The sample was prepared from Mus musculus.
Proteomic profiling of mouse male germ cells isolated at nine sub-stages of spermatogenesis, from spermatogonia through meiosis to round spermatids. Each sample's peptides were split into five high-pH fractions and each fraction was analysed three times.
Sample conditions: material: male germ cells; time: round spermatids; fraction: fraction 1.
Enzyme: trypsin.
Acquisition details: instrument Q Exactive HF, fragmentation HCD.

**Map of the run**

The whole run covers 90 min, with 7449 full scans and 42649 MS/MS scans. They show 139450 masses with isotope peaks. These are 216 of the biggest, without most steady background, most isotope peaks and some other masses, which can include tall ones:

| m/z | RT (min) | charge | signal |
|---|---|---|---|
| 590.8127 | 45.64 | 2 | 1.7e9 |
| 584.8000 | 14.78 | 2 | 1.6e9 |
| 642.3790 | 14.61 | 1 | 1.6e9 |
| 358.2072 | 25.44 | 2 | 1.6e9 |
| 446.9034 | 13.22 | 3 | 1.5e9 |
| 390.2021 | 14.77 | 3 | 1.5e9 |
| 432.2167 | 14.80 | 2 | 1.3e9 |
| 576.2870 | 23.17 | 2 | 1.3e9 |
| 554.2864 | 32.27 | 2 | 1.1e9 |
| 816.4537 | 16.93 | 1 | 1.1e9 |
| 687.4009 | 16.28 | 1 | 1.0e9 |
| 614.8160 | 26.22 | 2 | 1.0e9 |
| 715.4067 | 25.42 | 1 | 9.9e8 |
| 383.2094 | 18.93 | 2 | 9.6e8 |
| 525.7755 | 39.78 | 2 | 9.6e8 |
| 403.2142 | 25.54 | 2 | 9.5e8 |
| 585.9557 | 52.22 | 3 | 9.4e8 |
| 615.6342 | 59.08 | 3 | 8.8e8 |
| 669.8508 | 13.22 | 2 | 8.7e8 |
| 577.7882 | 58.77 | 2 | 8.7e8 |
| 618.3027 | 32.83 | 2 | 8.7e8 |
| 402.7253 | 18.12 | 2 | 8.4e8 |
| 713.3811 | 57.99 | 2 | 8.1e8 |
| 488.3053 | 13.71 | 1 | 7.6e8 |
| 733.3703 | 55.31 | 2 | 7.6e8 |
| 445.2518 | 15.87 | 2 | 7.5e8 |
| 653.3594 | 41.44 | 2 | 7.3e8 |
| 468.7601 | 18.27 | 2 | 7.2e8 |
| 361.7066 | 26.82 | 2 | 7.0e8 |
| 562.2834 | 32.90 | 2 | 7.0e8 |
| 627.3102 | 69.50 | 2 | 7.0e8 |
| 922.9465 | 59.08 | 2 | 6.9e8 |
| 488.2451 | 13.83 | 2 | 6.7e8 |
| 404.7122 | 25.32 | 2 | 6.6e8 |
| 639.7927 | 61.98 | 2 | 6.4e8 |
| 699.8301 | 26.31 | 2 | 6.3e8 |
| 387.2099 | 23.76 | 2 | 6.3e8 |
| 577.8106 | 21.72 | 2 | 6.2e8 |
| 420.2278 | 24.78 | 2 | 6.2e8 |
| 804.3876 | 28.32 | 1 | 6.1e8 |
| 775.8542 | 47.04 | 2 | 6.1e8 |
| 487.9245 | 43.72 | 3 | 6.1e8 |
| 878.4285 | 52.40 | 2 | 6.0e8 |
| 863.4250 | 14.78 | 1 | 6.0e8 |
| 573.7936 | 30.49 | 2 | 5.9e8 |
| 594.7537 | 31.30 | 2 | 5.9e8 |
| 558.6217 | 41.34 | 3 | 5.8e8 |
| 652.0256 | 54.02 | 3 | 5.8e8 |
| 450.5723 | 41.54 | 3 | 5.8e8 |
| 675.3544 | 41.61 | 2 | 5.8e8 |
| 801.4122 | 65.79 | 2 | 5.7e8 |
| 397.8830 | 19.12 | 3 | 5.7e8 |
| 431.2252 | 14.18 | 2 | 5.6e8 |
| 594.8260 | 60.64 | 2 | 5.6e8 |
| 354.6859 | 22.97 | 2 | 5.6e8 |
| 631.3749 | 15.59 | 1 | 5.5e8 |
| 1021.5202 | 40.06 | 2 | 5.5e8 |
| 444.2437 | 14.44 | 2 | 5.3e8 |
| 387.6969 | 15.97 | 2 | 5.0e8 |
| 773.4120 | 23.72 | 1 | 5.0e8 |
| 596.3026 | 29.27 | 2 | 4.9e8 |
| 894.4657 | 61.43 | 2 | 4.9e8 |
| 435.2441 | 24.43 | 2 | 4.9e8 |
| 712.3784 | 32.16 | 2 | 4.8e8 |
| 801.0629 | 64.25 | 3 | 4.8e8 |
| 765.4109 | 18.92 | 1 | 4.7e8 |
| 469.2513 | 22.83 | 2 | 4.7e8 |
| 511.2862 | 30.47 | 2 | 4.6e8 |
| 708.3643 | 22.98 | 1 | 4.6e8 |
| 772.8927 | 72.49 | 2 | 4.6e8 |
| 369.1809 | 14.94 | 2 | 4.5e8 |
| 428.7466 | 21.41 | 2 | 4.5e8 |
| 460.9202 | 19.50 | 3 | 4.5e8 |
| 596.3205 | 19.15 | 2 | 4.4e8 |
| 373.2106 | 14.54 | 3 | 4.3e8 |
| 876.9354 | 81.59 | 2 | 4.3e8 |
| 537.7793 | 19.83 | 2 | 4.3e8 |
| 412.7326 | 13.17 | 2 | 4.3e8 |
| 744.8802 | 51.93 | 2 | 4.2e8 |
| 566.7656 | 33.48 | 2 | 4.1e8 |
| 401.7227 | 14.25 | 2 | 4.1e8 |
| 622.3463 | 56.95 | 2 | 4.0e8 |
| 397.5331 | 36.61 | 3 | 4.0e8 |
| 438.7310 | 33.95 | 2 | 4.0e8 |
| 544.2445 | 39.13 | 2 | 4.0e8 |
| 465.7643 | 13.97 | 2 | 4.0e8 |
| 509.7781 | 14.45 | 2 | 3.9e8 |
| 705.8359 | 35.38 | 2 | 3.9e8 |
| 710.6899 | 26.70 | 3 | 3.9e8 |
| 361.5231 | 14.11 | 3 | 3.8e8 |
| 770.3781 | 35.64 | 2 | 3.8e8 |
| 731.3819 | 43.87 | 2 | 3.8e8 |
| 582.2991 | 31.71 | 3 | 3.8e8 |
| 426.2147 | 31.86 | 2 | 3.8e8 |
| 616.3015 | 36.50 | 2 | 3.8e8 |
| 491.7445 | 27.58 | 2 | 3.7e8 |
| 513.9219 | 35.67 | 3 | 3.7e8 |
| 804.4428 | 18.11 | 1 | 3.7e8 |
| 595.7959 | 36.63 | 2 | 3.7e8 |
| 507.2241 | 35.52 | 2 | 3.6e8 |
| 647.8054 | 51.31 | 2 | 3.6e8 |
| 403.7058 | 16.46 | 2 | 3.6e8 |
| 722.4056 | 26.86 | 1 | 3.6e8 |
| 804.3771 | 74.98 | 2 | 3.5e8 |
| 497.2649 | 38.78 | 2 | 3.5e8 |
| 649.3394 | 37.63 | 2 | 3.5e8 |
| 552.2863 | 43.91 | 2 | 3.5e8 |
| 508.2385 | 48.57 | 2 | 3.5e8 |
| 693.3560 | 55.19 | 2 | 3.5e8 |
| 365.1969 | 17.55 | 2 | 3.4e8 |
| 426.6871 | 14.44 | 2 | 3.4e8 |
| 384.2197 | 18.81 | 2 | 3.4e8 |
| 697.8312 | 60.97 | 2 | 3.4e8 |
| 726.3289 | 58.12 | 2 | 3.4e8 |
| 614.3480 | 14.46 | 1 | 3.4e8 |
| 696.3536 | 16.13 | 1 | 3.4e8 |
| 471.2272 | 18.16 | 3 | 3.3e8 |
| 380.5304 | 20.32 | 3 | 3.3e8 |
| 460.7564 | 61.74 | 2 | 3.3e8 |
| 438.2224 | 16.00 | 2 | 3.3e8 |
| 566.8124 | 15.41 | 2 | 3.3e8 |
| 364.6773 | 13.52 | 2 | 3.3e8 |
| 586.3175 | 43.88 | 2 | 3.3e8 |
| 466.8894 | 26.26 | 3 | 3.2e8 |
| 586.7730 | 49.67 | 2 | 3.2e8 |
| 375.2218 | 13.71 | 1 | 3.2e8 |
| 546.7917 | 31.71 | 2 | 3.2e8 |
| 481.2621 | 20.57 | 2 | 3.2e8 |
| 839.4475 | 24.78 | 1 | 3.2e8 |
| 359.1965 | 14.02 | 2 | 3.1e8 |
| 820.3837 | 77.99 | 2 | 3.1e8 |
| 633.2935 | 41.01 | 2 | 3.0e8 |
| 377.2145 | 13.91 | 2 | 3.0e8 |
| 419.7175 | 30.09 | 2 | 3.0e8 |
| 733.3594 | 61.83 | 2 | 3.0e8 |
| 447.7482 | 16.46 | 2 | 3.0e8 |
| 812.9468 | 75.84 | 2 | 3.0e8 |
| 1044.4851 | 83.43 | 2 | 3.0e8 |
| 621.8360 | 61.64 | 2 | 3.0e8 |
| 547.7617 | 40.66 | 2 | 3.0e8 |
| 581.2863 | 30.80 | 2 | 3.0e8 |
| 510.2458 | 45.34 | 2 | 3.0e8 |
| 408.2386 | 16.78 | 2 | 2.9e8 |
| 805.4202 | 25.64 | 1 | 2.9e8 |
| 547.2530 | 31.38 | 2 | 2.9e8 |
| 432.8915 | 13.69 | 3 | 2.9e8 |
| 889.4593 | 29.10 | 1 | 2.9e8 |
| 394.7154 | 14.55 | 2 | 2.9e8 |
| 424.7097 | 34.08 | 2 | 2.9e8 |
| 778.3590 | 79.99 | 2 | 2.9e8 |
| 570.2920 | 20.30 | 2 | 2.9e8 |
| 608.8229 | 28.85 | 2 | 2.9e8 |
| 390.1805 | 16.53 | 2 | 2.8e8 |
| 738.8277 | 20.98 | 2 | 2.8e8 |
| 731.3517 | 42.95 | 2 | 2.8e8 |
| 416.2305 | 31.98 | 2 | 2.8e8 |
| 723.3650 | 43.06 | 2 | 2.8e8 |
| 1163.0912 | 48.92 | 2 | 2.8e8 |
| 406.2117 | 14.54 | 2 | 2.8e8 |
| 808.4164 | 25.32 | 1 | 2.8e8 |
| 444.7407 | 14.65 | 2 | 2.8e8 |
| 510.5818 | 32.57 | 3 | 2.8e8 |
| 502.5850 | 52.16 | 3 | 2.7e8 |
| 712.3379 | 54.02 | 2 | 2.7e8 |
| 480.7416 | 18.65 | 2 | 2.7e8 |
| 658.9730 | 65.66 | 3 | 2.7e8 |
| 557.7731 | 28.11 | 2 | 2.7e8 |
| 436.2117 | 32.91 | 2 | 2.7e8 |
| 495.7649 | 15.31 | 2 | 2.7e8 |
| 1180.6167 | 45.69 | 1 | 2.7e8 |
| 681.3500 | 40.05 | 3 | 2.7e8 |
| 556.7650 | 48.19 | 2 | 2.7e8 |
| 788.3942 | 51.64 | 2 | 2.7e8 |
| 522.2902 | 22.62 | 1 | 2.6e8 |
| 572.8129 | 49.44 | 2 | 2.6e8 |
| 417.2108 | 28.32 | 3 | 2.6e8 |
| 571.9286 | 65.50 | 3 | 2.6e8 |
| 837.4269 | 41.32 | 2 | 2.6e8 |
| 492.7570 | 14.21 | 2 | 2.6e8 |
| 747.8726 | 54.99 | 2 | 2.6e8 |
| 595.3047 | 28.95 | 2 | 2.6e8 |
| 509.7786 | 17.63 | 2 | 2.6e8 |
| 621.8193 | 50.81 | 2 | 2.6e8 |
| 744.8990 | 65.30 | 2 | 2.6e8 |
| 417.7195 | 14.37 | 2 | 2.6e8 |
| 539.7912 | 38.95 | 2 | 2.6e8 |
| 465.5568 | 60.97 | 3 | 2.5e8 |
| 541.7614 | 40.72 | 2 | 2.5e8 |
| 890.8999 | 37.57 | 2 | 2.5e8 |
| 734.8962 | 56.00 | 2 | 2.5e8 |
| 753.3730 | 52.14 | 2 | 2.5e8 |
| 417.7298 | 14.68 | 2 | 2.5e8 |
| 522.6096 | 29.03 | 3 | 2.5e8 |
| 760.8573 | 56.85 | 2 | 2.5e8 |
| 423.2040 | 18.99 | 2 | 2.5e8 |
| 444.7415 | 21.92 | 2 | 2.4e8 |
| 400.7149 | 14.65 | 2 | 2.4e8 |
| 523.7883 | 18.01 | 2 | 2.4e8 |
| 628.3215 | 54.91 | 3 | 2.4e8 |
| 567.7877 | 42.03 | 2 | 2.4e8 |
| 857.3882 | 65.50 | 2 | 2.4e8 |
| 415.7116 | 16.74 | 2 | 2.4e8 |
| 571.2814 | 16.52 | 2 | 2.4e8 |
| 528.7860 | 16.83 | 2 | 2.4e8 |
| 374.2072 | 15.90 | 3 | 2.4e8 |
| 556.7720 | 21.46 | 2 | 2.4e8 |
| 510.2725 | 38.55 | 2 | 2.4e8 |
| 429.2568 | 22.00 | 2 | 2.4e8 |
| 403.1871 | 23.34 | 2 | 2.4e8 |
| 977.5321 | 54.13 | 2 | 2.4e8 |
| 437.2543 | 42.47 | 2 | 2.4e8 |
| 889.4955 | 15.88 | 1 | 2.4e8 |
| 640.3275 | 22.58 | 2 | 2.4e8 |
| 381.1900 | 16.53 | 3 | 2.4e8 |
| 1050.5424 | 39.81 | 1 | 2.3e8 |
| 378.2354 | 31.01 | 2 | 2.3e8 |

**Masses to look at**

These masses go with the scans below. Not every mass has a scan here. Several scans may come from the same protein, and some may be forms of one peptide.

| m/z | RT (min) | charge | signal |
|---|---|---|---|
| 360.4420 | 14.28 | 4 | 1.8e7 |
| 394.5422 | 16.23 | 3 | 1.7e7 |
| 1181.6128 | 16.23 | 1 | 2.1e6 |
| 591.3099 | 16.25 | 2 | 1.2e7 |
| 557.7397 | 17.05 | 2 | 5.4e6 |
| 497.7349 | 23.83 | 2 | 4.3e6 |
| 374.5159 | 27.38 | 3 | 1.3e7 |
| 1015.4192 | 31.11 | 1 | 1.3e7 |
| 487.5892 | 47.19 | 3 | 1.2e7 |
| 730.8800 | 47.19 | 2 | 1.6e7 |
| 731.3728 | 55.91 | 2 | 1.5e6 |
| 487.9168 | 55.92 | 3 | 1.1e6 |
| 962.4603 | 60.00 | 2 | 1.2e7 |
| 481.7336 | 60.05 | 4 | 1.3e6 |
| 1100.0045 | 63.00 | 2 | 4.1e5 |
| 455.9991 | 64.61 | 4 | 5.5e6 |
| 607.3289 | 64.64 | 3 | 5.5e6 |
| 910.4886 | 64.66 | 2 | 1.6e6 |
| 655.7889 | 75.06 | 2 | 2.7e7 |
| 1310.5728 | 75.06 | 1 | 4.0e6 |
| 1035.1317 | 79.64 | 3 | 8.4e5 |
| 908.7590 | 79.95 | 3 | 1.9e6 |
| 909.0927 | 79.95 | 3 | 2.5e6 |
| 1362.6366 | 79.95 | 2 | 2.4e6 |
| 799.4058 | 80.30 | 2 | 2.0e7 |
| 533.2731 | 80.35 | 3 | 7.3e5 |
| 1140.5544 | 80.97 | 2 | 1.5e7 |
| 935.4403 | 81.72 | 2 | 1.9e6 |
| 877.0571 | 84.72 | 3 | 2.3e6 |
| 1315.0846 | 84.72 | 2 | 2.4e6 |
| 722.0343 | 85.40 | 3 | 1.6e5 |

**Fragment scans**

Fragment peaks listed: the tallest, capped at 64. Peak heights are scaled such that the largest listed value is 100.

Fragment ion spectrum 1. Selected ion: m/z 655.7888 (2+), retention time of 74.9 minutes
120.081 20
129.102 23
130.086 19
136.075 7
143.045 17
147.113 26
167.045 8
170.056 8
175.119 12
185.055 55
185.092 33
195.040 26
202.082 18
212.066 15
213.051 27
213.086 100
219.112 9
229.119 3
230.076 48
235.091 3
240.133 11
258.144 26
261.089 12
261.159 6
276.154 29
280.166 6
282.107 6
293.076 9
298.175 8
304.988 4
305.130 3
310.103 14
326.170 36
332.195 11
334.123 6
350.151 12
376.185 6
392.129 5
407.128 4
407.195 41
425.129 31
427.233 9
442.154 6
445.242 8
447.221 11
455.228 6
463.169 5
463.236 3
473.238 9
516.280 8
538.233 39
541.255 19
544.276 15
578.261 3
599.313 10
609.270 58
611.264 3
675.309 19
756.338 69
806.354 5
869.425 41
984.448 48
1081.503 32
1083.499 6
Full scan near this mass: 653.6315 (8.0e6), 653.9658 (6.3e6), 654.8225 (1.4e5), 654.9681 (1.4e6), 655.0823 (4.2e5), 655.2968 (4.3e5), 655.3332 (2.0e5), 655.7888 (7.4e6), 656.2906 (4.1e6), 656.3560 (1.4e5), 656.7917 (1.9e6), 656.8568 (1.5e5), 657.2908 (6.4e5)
Marked peaks: PD internal (213.086); y6 (756.338); y5 (609.270); b2 (230.076); y8 (984.448); y7 (869.425); y3 (407.195); y4 (538.233); PDL internal (326.170); PD-CO internal (185.092); y9 (1081.503); b4-NH3 (425.129); y2 (276.154); b2-NH3 (213.051); y2-H2O (258.144); y1 (147.113); y1-H2O (129.102); immonium F (120.081); y9++ (541.255); y1-NH3 (130.086); PDLFAM internal (675.309); a2 (202.082); PDLFA internal (544.276); b2-H2O (212.066); b3-NH3 (310.103); ME internal (261.089); FAM internal (350.151); DLFA internal (447.221); LFA internal (332.195); FA internal (219.112); PDLF internal (473.238); AMM internal (334.123); DLF internal (376.185); b4 (442.154); LF internal (261.159); MME internal (392.129); AMME internal (463.169); DL internal (229.119); LFAM internal (463.236)
Best hit: DNPDLFAMMEK - firm
Protein: WD repeat-containing protein 35 (Wdr35, Q8BND3)

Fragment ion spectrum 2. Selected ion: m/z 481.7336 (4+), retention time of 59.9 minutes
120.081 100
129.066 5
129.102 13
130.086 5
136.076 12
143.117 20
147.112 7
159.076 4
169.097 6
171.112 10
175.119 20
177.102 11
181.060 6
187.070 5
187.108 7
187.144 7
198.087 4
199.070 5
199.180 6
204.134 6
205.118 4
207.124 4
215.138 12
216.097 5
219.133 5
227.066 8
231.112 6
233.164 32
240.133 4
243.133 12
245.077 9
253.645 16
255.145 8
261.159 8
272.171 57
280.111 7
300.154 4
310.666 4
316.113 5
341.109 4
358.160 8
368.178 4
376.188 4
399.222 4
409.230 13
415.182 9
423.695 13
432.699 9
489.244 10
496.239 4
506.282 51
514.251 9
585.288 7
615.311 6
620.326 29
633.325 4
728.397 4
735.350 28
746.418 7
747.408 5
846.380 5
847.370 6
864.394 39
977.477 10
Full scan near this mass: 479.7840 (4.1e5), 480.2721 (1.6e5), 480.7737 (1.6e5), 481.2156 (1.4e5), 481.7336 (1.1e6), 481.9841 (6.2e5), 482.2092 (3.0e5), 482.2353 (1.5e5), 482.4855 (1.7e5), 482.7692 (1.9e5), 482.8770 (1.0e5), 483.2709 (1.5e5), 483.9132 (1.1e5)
Marked peaks: immonium F (120.081); y2 (272.171); y4 (506.282); y7 (864.394); FI-CO internal (233.164); y5 (620.326); y6 (735.350); y1 (175.119); GI-CO internal (143.117); y4++ (253.645); y7-H2O++ (423.695); a2 (129.102); y3 (409.230); IE-CO internal (215.138); IE internal (243.133); y8++ (489.244); GI internal (171.112); y8 (977.477); y7++ (432.699); b5 (514.251); ED internal (245.077); GIED internal (415.182); FI internal (261.159); y2-NH3 (255.145); ED-H2O internal (227.066); IED internal (358.160); b6 (585.288); y7-NH3 (847.370); SQ internal (216.097); EDA internal (316.113); y7-H2O (846.380); DA internal (187.070); GIE internal (300.154); SQ-H2O internal (198.087); y5++ (310.666); y6++ (368.178); y3++ (205.118); AS internal (159.076); b4 (399.222); b5-H2O (496.239)
Best hit: VGIEDASQFIEDNPHPR - firm
Protein: WD repeat-containing protein 35 (Wdr35, Q8BND3)

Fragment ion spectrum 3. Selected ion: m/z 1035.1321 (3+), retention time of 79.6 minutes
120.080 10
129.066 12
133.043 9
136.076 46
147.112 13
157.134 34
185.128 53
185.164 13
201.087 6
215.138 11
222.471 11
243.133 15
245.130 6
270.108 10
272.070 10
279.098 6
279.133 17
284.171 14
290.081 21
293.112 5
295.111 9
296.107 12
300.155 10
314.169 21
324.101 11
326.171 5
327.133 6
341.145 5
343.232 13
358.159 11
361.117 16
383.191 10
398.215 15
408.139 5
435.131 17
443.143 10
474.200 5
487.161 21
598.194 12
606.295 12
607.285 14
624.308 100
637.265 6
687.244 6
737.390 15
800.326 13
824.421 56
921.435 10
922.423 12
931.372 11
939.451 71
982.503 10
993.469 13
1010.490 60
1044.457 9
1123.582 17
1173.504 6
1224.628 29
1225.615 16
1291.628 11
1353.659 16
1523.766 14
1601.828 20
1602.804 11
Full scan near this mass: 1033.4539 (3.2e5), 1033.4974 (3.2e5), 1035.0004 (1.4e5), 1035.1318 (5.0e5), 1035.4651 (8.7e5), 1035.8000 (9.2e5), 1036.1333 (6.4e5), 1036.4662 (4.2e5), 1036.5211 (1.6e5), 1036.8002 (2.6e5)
Marked peaks: y5 (624.308); y8 (939.451); y9 (1010.490); y7 (824.421); b2 (185.128); immonium Y (136.076); a2 (157.134); y11 (1224.628); EC(cam) internal (290.081); b3 (314.169); C(cam)YY internal (487.161); y10 (1123.582); y12 (1353.659); AEC(cam) internal (361.117); LE internal (243.133); y3 (398.215); y6 (737.390); y2 (284.171); y14 (1523.766); y5-NH3 (607.285); b6 (800.326); y9-NH3 (993.469); y1 (147.112); y8-NH3 (922.423); C(cam)Y-CO internal (296.107); y5-H2O (606.295); TL internal (215.138); b7 (931.372); LED internal (358.159); C(cam)Y internal (324.101); y8-H2O (921.435); EGL internal (300.155); EC(cam)-H2O internal (272.070); b8 (1044.457); immonium C(cam) (133.043); YM internal (295.111); AE internal (201.087); YY internal (327.133); DY internal (279.098); ML internal (245.130); b5 (637.265); b9 (1173.504); PEN internal (341.145); EDY internal (408.139); YE internal (293.112); b4 (474.200)
Best hit: LAEC(cam)YYMLEDYEGLETLAN(deam)SLPENHK - firm
Protein: WD repeat-containing protein 35 (Wdr35, Q8BND3)

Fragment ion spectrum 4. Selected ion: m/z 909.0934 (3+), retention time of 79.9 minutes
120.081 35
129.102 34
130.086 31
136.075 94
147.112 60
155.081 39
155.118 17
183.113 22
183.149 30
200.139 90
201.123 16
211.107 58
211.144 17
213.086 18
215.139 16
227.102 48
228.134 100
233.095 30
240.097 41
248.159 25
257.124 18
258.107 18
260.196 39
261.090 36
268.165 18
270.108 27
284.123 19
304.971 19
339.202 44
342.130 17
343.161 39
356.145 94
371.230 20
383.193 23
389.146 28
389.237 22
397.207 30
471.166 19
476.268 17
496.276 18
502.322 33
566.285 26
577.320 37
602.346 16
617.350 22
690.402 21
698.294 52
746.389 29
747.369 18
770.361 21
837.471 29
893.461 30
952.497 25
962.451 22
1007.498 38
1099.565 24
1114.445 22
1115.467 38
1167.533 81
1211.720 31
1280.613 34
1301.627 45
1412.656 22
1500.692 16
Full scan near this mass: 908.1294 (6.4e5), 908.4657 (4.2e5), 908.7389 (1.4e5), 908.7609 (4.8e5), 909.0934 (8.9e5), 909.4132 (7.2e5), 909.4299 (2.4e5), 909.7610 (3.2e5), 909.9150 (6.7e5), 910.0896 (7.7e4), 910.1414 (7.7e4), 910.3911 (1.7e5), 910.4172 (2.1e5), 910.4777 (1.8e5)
Marked peaks: b2 (228.134); immonium Y (136.075); PEE internal (356.145); a2 (200.139); y9 (1167.533); y1 (147.112); b2-NH3 (211.107); b6 (698.294); PE internal (227.102); PIQ internal (339.202); b3 (343.161); y2 (260.196); y8 (1007.498); immonium F (120.081); y10 (1280.613); y1-H2O (129.102); y4 (502.322); y1-NH3 (130.086); y7 (893.461); PI-CO internal (183.149); y6 (746.389); y3 (389.237); y5 (617.350); y3-H2O (371.230); DP internal (213.086); PI internal (211.144); DPE internal (342.130); y12 (1500.692)
Best hit: NLDPEEPIQTSGYIC(cam)NFEDLEIK isolated at M+1 - firm
Protein: WD repeat-containing protein 35 (Wdr35, Q8BND3)

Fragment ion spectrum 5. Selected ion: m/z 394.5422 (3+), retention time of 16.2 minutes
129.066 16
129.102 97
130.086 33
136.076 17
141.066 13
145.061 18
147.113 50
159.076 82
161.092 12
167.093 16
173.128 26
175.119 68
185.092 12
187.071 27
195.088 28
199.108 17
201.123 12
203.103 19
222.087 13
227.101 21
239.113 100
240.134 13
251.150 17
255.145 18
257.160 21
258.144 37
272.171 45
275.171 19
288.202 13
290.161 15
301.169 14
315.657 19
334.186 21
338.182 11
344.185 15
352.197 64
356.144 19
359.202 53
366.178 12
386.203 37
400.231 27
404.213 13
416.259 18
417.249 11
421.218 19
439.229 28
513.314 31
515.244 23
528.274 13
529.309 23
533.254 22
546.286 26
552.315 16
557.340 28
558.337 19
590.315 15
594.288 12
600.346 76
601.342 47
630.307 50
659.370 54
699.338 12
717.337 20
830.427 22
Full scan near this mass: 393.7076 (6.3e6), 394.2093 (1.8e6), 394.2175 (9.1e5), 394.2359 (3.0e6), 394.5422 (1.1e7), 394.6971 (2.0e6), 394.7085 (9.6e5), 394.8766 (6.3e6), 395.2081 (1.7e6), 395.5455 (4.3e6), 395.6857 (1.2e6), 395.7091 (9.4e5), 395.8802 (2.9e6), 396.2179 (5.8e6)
Marked peaks: y1-H2O (129.102); b3 (352.197); y5 (630.307); y1 (147.113); y3-H2O (386.203); y2-NH3 (258.144); y1-NH3 (130.086); THLS internal (439.229); y4-H2O (515.244); y4 (533.254); y7 (830.427); y2-H2O (257.160); b3-H2O (334.186); y6 (717.337); y2 (275.171); y5++ (315.657); PEE internal (356.144); b5 (552.315); y3 (404.213); y6-H2O (699.338); HLS internal (338.182)
Best hit: ITHLSPEEQK - firm
Protein: Polypeptide N-acetylgalactosaminyltransferase 3 (Galnt3, P70419)

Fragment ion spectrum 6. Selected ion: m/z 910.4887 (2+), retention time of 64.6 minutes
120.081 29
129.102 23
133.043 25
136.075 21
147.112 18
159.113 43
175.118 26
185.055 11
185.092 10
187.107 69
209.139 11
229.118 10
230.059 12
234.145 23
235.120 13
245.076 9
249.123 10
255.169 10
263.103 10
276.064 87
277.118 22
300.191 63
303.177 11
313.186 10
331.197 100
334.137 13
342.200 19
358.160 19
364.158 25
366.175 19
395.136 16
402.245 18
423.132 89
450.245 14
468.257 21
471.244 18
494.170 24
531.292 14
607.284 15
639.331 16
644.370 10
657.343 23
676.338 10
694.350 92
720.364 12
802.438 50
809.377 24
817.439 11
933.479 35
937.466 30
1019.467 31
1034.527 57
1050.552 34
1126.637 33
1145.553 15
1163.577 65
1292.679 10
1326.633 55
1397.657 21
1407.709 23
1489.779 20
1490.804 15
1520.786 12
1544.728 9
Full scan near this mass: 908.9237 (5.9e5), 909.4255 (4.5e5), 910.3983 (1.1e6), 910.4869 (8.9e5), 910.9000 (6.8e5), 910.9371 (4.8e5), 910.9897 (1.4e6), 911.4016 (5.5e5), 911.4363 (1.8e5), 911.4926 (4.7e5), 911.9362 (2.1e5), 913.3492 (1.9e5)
Marked peaks: y3 (331.197); y6 (694.350); b2 (187.107); b3 (300.191); a2 (159.113); y9 (1050.552); b10 (1126.637); y8 (937.466); PEH internal (364.158); y7 (809.377); y12 (1407.709); y1-H2O (129.102); b6 (657.343); y2 (234.145); y4 (468.257); b13 (1489.779); LDE internal (358.160); LLD internal (342.200); y1 (147.112); LLDE internal (471.244); b6-H2O (639.331); y4-H2O (450.245); HP internal (235.120); y13 (1520.786); y14++ (817.439); y3-H2O (313.186); y6-H2O (676.338); y11 (1292.679); PS internal (185.092); LD internal (229.118); DE internal (245.076)
Best hit: SVLLDEILKDPEHPSK - firm
Protein: WD repeat-containing protein 35 (Wdr35, Q8BND3)

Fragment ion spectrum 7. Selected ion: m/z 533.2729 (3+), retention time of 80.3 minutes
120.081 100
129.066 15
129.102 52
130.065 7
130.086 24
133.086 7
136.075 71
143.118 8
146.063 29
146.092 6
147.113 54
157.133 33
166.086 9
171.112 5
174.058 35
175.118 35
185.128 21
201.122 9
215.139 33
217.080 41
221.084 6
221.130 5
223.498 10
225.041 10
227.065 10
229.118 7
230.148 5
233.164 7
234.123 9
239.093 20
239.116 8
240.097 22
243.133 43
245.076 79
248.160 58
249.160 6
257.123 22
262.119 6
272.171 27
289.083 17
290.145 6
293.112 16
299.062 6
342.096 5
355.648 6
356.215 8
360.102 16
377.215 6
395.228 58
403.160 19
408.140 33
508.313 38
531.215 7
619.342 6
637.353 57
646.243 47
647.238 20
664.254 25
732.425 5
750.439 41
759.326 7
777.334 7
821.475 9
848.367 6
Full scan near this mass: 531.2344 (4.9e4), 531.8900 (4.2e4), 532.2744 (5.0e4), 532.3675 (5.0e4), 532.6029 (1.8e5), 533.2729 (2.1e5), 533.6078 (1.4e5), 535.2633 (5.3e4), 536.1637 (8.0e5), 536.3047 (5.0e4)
Marked peaks: immonium F (120.081); ED internal (245.076); immonium Y (136.075); y3 (395.228); y2 (248.160); y5 (637.353); y1 (147.113); y1-H2O (129.102); b5-H2O (646.243); LE internal (243.133); y6 (750.439); ED-CO internal (217.080); y4 (508.313); YED internal (408.140); LE-CO internal (215.139); LA-CO internal (157.133); b5 (664.254); y1-NH3 (130.086); b2 (257.123); b2-NH3 (240.097); LA internal (185.128); b3-NH3 (403.160); YE internal (293.112); ED-H2O internal (227.065); DL-CO internal (201.122); y7 (821.475); b2-H2O (239.116); LEI internal (356.215); b6 (777.334); b6-H2O (759.326); b4-H2O (531.215); DL internal (229.118); y5-H2O (619.342); b7 (848.367); y3-H2O (377.215); y2-H2O (230.148); y6-H2O (732.425)
Best hit: QQYEDLALEIFTK - firm
Protein: WD repeat-containing protein 35 (Wdr35, Q8BND3)

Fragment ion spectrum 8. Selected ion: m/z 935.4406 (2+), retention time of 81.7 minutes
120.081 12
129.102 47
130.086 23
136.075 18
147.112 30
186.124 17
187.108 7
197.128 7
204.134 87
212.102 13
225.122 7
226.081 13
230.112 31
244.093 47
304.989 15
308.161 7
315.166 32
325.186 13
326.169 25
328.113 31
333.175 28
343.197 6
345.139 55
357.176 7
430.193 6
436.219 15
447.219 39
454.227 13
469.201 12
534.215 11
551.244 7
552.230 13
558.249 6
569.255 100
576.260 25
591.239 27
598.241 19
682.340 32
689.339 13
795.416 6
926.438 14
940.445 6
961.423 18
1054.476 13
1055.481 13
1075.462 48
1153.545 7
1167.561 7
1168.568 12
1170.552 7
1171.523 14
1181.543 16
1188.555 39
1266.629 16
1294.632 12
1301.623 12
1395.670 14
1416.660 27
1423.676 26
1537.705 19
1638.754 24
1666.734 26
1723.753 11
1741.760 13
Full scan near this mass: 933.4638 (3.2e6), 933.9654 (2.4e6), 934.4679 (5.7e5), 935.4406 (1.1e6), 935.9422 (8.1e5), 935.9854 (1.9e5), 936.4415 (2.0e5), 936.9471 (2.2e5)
Marked peaks: y2 (204.134); y1-H2O (129.102); EGG internal (244.093); y5 (447.219); y3-H2O (315.166); y1 (147.112); y3 (333.175); b12 (1423.676); b15 (1666.734); y6 (576.260); a15 (1638.754); y1-NH3 (130.086); b14 (1537.705); y2-H2O (186.124); b10 (1181.543); a11 (1266.629); parent-H2O++ (926.438); a12 (1395.670); y7 (689.339); EGG-H2O internal (226.081); b11 (1294.632); b16 (1723.753); a10 (1153.545); ELN internal (357.176); y2-NH3 (187.108); y6-H2O (558.249); y5-NH3 (430.193)
Best hit: DNRKSELNSLLEGGEGK, carrying an aluminium ion in place of three protons (+23.958 Da) at an undetermined site - tentative
Protein: WD repeat-containing protein 35 (Wdr35, Q8BND3), if the peptide is right

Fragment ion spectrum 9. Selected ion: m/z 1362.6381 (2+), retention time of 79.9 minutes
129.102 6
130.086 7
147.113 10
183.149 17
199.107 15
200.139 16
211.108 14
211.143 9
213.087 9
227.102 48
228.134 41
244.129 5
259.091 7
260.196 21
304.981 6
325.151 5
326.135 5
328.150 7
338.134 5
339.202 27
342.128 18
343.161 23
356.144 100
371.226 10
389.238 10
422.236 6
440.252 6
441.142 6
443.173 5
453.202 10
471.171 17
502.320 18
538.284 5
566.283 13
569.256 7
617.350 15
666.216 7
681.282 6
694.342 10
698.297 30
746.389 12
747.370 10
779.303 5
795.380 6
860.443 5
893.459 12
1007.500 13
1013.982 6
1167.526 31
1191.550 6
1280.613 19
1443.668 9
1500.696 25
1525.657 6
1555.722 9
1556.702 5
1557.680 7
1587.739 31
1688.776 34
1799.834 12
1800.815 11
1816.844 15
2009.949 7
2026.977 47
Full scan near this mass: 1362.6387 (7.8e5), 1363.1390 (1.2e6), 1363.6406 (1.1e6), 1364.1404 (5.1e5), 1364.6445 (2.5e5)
Marked peaks: PEE internal (356.144); PE internal (227.102); y17 (2026.977); b2 (228.134); y14 (1688.776); y13 (1587.739); y9 (1167.526); b6 (698.297); PIQ internal (339.202); y12 (1500.696); b3 (343.161); y2 (260.196); y10 (1280.613); DPE internal (342.128); y4 (502.320); DPEE internal (471.171); PI-CO internal (183.149); a2 (200.139); PE-CO internal (199.107); y5 (617.350); y15 (1816.844); b2-NH3 (211.108); y8 (1007.500); PEEPI internal (566.283); y7 (893.459); y6 (746.389); y3-H2O (371.226); y1 (147.113); y3 (389.238); PEEPIQ internal (694.342); PI internal (211.143); y11 (1443.668); DP internal (213.087); EE internal (259.091); b5 (569.256); y17-NH3 (2009.949); y1-NH3 (130.086); y17++ (1013.982); PIQT internal (440.252); y1-H2O (129.102); y20++ (1191.550); PEE-H2O internal (338.134); b3-NH3 (326.135); b3-H2O (325.151)
Best hit: NLDPEEPIQTSGYIC(cam)NFEDLEIK - firm
Protein: WD repeat-containing protein 35 (Wdr35, Q8BND3)

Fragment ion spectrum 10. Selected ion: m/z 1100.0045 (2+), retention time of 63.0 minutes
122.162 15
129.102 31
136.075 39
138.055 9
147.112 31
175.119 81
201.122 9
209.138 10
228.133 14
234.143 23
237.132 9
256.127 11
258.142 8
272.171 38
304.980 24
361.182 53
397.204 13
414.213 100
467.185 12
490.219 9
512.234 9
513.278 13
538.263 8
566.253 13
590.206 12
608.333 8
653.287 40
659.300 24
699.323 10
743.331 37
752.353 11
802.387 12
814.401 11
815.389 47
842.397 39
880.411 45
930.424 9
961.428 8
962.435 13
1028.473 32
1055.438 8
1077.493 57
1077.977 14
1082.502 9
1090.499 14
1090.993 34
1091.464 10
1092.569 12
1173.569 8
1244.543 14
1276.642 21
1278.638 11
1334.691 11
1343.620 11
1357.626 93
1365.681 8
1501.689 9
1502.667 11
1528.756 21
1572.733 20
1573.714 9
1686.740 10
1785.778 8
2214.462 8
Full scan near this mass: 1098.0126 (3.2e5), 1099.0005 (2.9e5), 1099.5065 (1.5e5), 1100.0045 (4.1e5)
Marked peaks: b3 (414.213); y13 (1357.626); y7 (815.389); b7 (842.397); immonium Y (136.075); b6 (743.331); parent-H2O++ (1090.993); y1-H2O (129.102); y1 (147.112); y5 (659.300); y2 (234.143); b4 (513.278); y3 (397.204); HVDD internal (467.185); a7 (814.401); y16 (1686.740); y4 (512.234); y8 (930.424)
Best hit: IYHVDDVPSGSVDGVFDYSK - good
Protein: WD repeat-containing protein 35 (Wdr35, Q8BND3)

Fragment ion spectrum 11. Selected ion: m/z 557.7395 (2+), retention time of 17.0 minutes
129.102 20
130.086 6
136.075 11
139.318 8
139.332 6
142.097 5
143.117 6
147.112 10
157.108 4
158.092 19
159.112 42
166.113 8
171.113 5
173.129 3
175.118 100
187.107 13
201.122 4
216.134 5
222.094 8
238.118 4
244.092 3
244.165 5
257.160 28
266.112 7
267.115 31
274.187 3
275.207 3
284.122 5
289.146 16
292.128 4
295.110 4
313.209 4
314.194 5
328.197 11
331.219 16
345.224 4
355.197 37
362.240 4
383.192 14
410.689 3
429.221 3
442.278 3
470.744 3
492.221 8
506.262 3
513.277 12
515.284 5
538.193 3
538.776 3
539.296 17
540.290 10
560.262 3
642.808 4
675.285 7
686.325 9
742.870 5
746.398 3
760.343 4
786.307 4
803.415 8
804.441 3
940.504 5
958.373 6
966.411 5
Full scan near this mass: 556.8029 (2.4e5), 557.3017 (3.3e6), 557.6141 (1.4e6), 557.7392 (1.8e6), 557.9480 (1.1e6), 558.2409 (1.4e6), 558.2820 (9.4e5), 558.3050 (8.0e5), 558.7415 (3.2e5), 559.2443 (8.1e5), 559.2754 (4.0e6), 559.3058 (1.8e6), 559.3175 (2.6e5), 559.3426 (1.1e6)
Marked peaks: y1 (175.118); a2 (267.115); y1-NH3 (158.092); y4++ (289.146); y2 (331.219); immonium Y (136.075); y7++ (492.221); y5-NH3 (675.285); y7-NH3 (966.411); y2-NH3 (314.194); y2-H2O (313.209); b2 (295.110); y1-H2O (157.108); y6++ (410.689); y4-NH3 (560.262); b4 (538.193); y3-NH3 (429.221)
Best hit: MYQDMDRR - firm
Protein: WD repeat-containing protein 35 (Wdr35, Q8BND3)

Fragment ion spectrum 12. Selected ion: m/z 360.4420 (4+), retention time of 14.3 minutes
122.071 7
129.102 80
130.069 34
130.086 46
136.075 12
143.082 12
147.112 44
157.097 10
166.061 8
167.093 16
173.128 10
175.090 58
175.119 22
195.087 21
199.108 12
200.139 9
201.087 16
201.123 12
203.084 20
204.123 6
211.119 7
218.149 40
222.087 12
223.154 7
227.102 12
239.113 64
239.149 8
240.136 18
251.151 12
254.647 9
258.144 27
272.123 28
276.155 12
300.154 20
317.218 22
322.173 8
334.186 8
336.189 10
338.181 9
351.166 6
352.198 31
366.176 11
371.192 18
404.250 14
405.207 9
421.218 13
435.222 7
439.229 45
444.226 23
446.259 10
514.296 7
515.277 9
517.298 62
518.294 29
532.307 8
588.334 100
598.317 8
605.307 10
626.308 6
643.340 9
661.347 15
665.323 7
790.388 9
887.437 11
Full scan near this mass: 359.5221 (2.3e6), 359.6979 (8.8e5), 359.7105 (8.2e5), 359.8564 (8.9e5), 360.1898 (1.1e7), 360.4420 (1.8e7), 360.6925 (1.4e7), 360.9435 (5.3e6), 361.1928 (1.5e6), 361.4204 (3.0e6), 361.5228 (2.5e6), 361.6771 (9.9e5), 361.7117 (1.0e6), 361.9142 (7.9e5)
Relative to scan 5, this peptide measures about 257.13 Da heavier. Shared peaks include scan 5's b3 and y1. Moved by the same mass, divided by the ion's charge: that scan's y2 to 532.307 (y4 here), y3 to 661.347 (y5 here), y4 to 790.388 (y6 here), y5 to 887.437 (y7 here), y5++ to 444.226 (y7++ here).
Marked peaks: y1-H2O (129.102); y1-NH3 (130.086); THLS internal (439.229); y1 (147.112); y2-NH3++ (130.069); b3 (352.198); y2-H2O (258.144); y7++ (444.226); y5 (661.347); y3 (404.250); y2 (276.155); y7 (887.437); y6 (790.388); HLS internal (338.181); y5-H2O (643.340); y4-NH3 (515.277); y4 (532.307); b3-H2O (334.186); y5-H2O++ (322.173); y4-H2O (514.296); y7-H2O++ (435.222)
Best hit: ITHLSPEEQKEK - firm
Protein: Polypeptide N-acetylgalactosaminyltransferase 3 (Galnt3, P70419)

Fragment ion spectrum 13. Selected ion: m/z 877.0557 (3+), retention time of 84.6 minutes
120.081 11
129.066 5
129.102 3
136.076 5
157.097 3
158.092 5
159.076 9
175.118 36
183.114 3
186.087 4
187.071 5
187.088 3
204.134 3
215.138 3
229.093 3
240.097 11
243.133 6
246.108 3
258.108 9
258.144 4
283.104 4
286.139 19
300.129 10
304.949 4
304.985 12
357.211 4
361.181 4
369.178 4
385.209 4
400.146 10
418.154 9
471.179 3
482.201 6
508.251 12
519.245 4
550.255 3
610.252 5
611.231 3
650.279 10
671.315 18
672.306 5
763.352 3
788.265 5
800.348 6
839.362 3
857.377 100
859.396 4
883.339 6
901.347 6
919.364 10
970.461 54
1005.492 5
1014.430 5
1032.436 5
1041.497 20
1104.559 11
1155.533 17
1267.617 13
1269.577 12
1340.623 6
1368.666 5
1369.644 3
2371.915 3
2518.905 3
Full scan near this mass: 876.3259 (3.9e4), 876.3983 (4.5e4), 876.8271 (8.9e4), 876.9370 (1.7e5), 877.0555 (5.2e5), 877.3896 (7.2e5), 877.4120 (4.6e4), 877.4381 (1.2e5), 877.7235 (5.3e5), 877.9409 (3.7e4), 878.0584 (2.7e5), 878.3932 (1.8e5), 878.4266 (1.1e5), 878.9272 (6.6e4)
Marked peaks: y7 (857.377); y8 (970.461); y1 (175.118); y9 (1041.497); y5 (671.315); y10 (1155.533); y11 (1269.577); y4 (508.251); EQ-H2O internal (240.097); immonium F (120.081); b5-H2O (400.146); b10 (919.364); ANN internal (300.129); EQ internal (258.108); b2 (159.076); b5 (418.154); LE internal (243.133); y12 (1340.623); b10-H2O (901.347); y6 (800.348); y1-NH3 (158.092); b11-H2O (1014.430); DA internal (187.071); immonium Y (136.076); b9-H2O (788.265); b11 (1032.436); AN internal (186.087); y3 (361.181); NN internal (229.093); b6-H2O (471.179); y7-H2O (839.362); b3 (246.108); LE-CO internal (215.138)
Best hit: TGSGDADDSLLEQANNAIGEYFADR - firm
Protein: WD repeat-containing protein 35 (Wdr35, Q8BND3)

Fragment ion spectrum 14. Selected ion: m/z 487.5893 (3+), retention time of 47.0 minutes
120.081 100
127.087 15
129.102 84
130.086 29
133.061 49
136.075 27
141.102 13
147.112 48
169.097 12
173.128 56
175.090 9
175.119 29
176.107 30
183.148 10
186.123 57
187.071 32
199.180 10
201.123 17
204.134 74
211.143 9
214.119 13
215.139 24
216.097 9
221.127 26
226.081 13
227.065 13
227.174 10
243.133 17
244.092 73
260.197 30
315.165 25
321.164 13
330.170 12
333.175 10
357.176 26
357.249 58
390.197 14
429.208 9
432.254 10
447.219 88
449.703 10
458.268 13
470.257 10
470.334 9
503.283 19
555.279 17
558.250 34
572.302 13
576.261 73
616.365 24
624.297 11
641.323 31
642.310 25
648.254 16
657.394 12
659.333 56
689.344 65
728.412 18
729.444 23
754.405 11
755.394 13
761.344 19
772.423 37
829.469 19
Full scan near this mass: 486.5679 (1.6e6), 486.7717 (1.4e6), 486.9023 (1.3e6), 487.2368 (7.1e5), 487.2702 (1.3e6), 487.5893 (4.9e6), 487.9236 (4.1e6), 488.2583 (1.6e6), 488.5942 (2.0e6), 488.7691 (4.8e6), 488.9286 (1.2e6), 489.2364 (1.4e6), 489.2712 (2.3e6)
Marked peaks: y5 (447.219); y1-H2O (129.102); y2 (204.134); y6 (576.261); EGG internal (244.092); y7 (689.344); y2-H2O (186.123); b6 (659.333); y1 (147.112); b7 (772.423); y6-H2O (558.250); b6-H2O (641.323); y1-NH3 (130.086); ELN internal (357.176); b6-NH3 (642.310); y3-H2O (315.165); b5-NH3 (555.279); y4 (390.197); b7-NH3 (755.394); b6-H2O++ (321.164); EGG-H2O internal (226.081); b5 (572.302); b6++ (330.170); b7-H2O (754.405); y3 (333.175); y5-H2O (429.208)
Best hit: KSELNSLLEGGEGK - firm
Protein: WD repeat-containing protein 35 (Wdr35, Q8BND3)

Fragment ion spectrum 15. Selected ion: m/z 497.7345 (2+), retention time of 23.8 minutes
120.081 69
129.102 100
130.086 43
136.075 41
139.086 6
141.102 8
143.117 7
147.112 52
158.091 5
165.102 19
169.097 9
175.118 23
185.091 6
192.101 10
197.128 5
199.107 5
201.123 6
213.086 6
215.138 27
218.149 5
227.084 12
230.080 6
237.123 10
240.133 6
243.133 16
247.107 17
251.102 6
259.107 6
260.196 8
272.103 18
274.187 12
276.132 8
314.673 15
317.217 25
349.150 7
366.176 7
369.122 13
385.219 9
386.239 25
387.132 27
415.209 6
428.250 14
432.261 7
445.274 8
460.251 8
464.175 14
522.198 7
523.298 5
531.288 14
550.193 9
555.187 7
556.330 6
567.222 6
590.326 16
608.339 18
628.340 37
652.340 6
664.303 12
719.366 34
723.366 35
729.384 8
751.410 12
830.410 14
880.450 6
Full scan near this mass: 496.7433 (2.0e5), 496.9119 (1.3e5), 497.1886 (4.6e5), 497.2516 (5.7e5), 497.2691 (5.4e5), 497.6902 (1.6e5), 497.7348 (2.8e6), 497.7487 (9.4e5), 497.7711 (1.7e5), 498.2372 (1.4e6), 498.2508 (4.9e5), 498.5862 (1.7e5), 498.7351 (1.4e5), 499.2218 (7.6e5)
Marked peaks: y1-H2O (129.102); y1 (147.112); y1-NH3 (130.086); immonium Y (136.075); y6 (723.366); b3 (387.132); y3 (317.217); b2 (272.103); y5 (608.339); DYQG internal (464.175); y4-NH3 (428.250); b3-H2O (369.122); b4 (550.193); y4 (445.274); y2 (260.196); a4 (522.198); YQG internal (349.150)
Best hit: C(pyrocam)KDYQGIK - fair
Protein: WD repeat-containing protein 35 (Wdr35, Q8BND3), if the peptide is right

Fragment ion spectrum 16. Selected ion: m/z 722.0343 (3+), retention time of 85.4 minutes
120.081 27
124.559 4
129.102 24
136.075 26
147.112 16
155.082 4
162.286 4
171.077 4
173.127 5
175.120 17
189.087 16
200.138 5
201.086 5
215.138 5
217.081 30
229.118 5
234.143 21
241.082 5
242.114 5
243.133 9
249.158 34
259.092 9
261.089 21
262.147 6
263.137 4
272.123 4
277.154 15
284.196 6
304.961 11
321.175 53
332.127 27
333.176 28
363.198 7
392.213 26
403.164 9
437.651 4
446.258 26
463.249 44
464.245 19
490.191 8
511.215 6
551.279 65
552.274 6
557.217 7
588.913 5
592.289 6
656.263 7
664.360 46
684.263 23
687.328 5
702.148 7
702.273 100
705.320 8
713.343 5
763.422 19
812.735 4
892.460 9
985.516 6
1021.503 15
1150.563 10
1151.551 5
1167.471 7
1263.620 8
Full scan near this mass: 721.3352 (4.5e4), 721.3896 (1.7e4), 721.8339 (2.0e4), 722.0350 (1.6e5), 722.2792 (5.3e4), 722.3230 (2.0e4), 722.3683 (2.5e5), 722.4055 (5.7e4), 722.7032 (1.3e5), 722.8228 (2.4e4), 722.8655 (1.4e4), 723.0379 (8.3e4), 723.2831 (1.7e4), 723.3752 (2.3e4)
Marked peaks: y5 (551.279); y6 (664.360); b2 (217.081); y4 (464.245); y7 (763.422); y1 (175.120); a2 (189.087); y9 (1021.503); y10 (1150.563); y8 (892.460); y11 (1263.620); y3 (363.198); y2 (262.147); GLL internal (284.196); b8-H2O (713.343)
Best hit: SEATSALAGLLEEEVLSTTSR - firm
Protein: WD repeat-containing protein 35 (Wdr35, Q8BND3)

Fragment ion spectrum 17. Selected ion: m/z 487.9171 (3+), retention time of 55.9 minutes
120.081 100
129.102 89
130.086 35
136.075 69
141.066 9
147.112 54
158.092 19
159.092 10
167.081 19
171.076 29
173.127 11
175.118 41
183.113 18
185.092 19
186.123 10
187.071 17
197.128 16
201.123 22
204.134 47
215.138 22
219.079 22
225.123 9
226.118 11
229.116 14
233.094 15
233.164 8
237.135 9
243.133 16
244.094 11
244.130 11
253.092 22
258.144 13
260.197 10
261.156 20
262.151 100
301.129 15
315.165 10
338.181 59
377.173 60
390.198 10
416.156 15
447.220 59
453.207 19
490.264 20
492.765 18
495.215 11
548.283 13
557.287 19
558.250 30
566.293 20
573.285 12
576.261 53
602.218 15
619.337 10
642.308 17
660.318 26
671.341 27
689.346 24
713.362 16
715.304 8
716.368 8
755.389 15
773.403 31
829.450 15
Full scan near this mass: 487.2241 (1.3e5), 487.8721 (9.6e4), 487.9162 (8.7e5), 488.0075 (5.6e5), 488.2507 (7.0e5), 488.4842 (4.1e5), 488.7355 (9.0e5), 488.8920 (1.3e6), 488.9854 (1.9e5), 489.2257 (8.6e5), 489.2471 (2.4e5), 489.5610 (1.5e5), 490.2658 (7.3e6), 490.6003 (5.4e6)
Relative to scan 14, this peptide measures about 0.98 Da heavier. The peaks in common include scan 14's y1, y2, y4, y5, y6 and y7. Moved by the same mass: that scan's b5 to 573.285, b6 to 660.318, b7 to 773.403.
Marked peaks: y1-H2O (129.102); y5 (447.220); y1 (147.112); y6 (576.261); y2 (204.134); y1-NH3 (130.086); b7 (773.403); y6-H2O (558.250); b6 (660.318); y7 (689.346); b6-H2O (642.308); b7-H2O (755.389); b5 (573.285); EGG internal (244.094); y3-H2O (315.165); y2-H2O (186.123); y4 (390.198)
Best hit: KSELN(deam)SLLEGGEGK - good
Protein: WD repeat-containing protein 35 (Wdr35, Q8BND3)

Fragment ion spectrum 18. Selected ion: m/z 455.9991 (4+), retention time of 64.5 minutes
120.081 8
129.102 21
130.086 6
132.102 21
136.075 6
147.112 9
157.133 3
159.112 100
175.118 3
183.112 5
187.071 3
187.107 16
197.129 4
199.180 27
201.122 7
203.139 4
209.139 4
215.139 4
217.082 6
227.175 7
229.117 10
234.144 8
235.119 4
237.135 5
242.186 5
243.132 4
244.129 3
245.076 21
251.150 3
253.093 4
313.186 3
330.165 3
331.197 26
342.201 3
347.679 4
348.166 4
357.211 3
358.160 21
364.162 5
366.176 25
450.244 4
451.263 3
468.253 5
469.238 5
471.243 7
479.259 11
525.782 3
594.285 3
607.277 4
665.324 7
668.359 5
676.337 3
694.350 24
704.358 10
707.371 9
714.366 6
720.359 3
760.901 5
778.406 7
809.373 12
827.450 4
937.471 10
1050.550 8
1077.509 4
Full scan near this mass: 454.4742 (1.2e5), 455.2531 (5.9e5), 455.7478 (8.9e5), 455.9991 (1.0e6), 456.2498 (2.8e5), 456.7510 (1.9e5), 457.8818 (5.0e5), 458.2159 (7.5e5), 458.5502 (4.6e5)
Marked peaks: a2 (159.112); LL-CO internal (199.180); y3 (331.197); y6 (694.350); DE internal (245.076); y1-H2O (129.102); LDE internal (358.160); b2 (187.107); y7 (809.373); LD internal (229.117); y8 (937.471); y12++ (704.358); y1 (147.112); y9 (1050.550); y2 (234.144); LL internal (227.175); LLDE internal (471.243); LD-CO internal (201.122); y1-NH3 (130.086); DE-CO internal (217.082); LK internal (242.186); PEH internal (364.162); b12-NH3++ (668.359); y13++ (760.901); y4 (468.253); y8++ (469.238); y6++ (347.679); y4-H2O (450.244); EI-CO internal (215.139); HP internal (235.119); EI internal (243.132); KD internal (244.129); y3-H2O (313.186); LLD internal (342.201); LKD internal (357.211); y6-H2O (676.337); y9++ (525.782)
Best hit: SVLLDEILKDPEHPSK isolated at M+1 - firm
Protein: WD repeat-containing protein 35 (Wdr35, Q8BND3)

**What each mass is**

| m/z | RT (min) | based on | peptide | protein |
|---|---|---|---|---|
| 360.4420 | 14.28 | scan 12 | ITHLSPEEQKEK | Galnt3 |
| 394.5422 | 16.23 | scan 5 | ITHLSPEEQK | Galnt3 |
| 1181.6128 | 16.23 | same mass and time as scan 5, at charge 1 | ITHLSPEEQK | Galnt3 |
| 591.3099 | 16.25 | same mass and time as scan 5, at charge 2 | ITHLSPEEQK | Galnt3 |
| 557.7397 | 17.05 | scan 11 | MYQDMDRR | Wdr35 |
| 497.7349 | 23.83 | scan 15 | C(pyrocam)KDYQGIK (uncertain) | Wdr35, if the peptide is right |
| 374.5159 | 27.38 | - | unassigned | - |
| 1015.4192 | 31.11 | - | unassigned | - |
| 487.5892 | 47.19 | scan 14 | KSELNSLLEGGEGK | Wdr35 |
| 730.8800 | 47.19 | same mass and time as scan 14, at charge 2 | KSELNSLLEGGEGK | Wdr35 |
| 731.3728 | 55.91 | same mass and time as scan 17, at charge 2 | KSELN(deam)SLLEGGEGK | Wdr35 |
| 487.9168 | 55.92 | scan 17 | KSELN(deam)SLLEGGEGK | Wdr35 |
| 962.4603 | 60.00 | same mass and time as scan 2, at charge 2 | VGIEDASQFIEDNPHPR | Wdr35 |
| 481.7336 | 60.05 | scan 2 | VGIEDASQFIEDNPHPR | Wdr35 |
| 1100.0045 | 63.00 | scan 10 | IYHVDDVPSGSVDGVFDYSK | Wdr35 |
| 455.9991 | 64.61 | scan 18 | SVLLDEILKDPEHPSK isolated at M+1 | Wdr35 |
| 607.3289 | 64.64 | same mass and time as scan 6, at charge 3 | SVLLDEILKDPEHPSK | Wdr35 |
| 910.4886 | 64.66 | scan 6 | SVLLDEILKDPEHPSK | Wdr35 |
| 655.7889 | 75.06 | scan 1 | DNPDLFAMMEK | Wdr35 |
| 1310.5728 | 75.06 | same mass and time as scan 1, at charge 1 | DNPDLFAMMEK | Wdr35 |
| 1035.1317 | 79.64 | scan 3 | LAEC(cam)YYMLEDYEGLETLAN(deam)SLPENHK | Wdr35 |
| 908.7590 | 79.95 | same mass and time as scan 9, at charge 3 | NLDPEEPIQTSGYIC(cam)NFEDLEIK | Wdr35 |
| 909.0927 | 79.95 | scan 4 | NLDPEEPIQTSGYIC(cam)NFEDLEIK isolated at M+1 | Wdr35 |
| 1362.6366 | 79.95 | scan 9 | NLDPEEPIQTSGYIC(cam)NFEDLEIK | Wdr35 |
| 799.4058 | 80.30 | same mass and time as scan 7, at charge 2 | QQYEDLALEIFTK | Wdr35 |
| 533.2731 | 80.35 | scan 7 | QQYEDLALEIFTK | Wdr35 |
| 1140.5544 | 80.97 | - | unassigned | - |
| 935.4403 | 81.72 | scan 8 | DNRKSELNSLLEGGEGK plus an aluminium ion in place of three protons (+23.958 Da), site not determined (only a guess) | Wdr35, if the peptide is right |
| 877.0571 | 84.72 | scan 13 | TGSGDADDSLLEQANNAIGEYFADR | Wdr35 |
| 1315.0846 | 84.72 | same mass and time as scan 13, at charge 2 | TGSGDADDSLLEQANNAIGEYFADR | Wdr35 |
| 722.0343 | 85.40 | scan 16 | SEATSALAGLLEEEVLSTTSR | Wdr35 |

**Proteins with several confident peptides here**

- Scans 1, 2, 3, 4, 6, 7, 9, 10, 11, 13, 14, 16, 17 and 18: 11 peptides of WD repeat-containing protein 35 (Wdr35, Q8BND3). These scans cover residues 479-498, 604-614, 622-660, 681-697, 760-767, 789-813, 832-857, 998-1018, 1103-1115 and 1123-1136 of its 1181 residues. Scans 8 and 15 may belong here too.
- Scans 5 and 12: 2 peptides of Polypeptide N-acetylgalactosaminyltransferase 3 (Galnt3, P70419). These scans cover residues 130-141 of its 633 residues.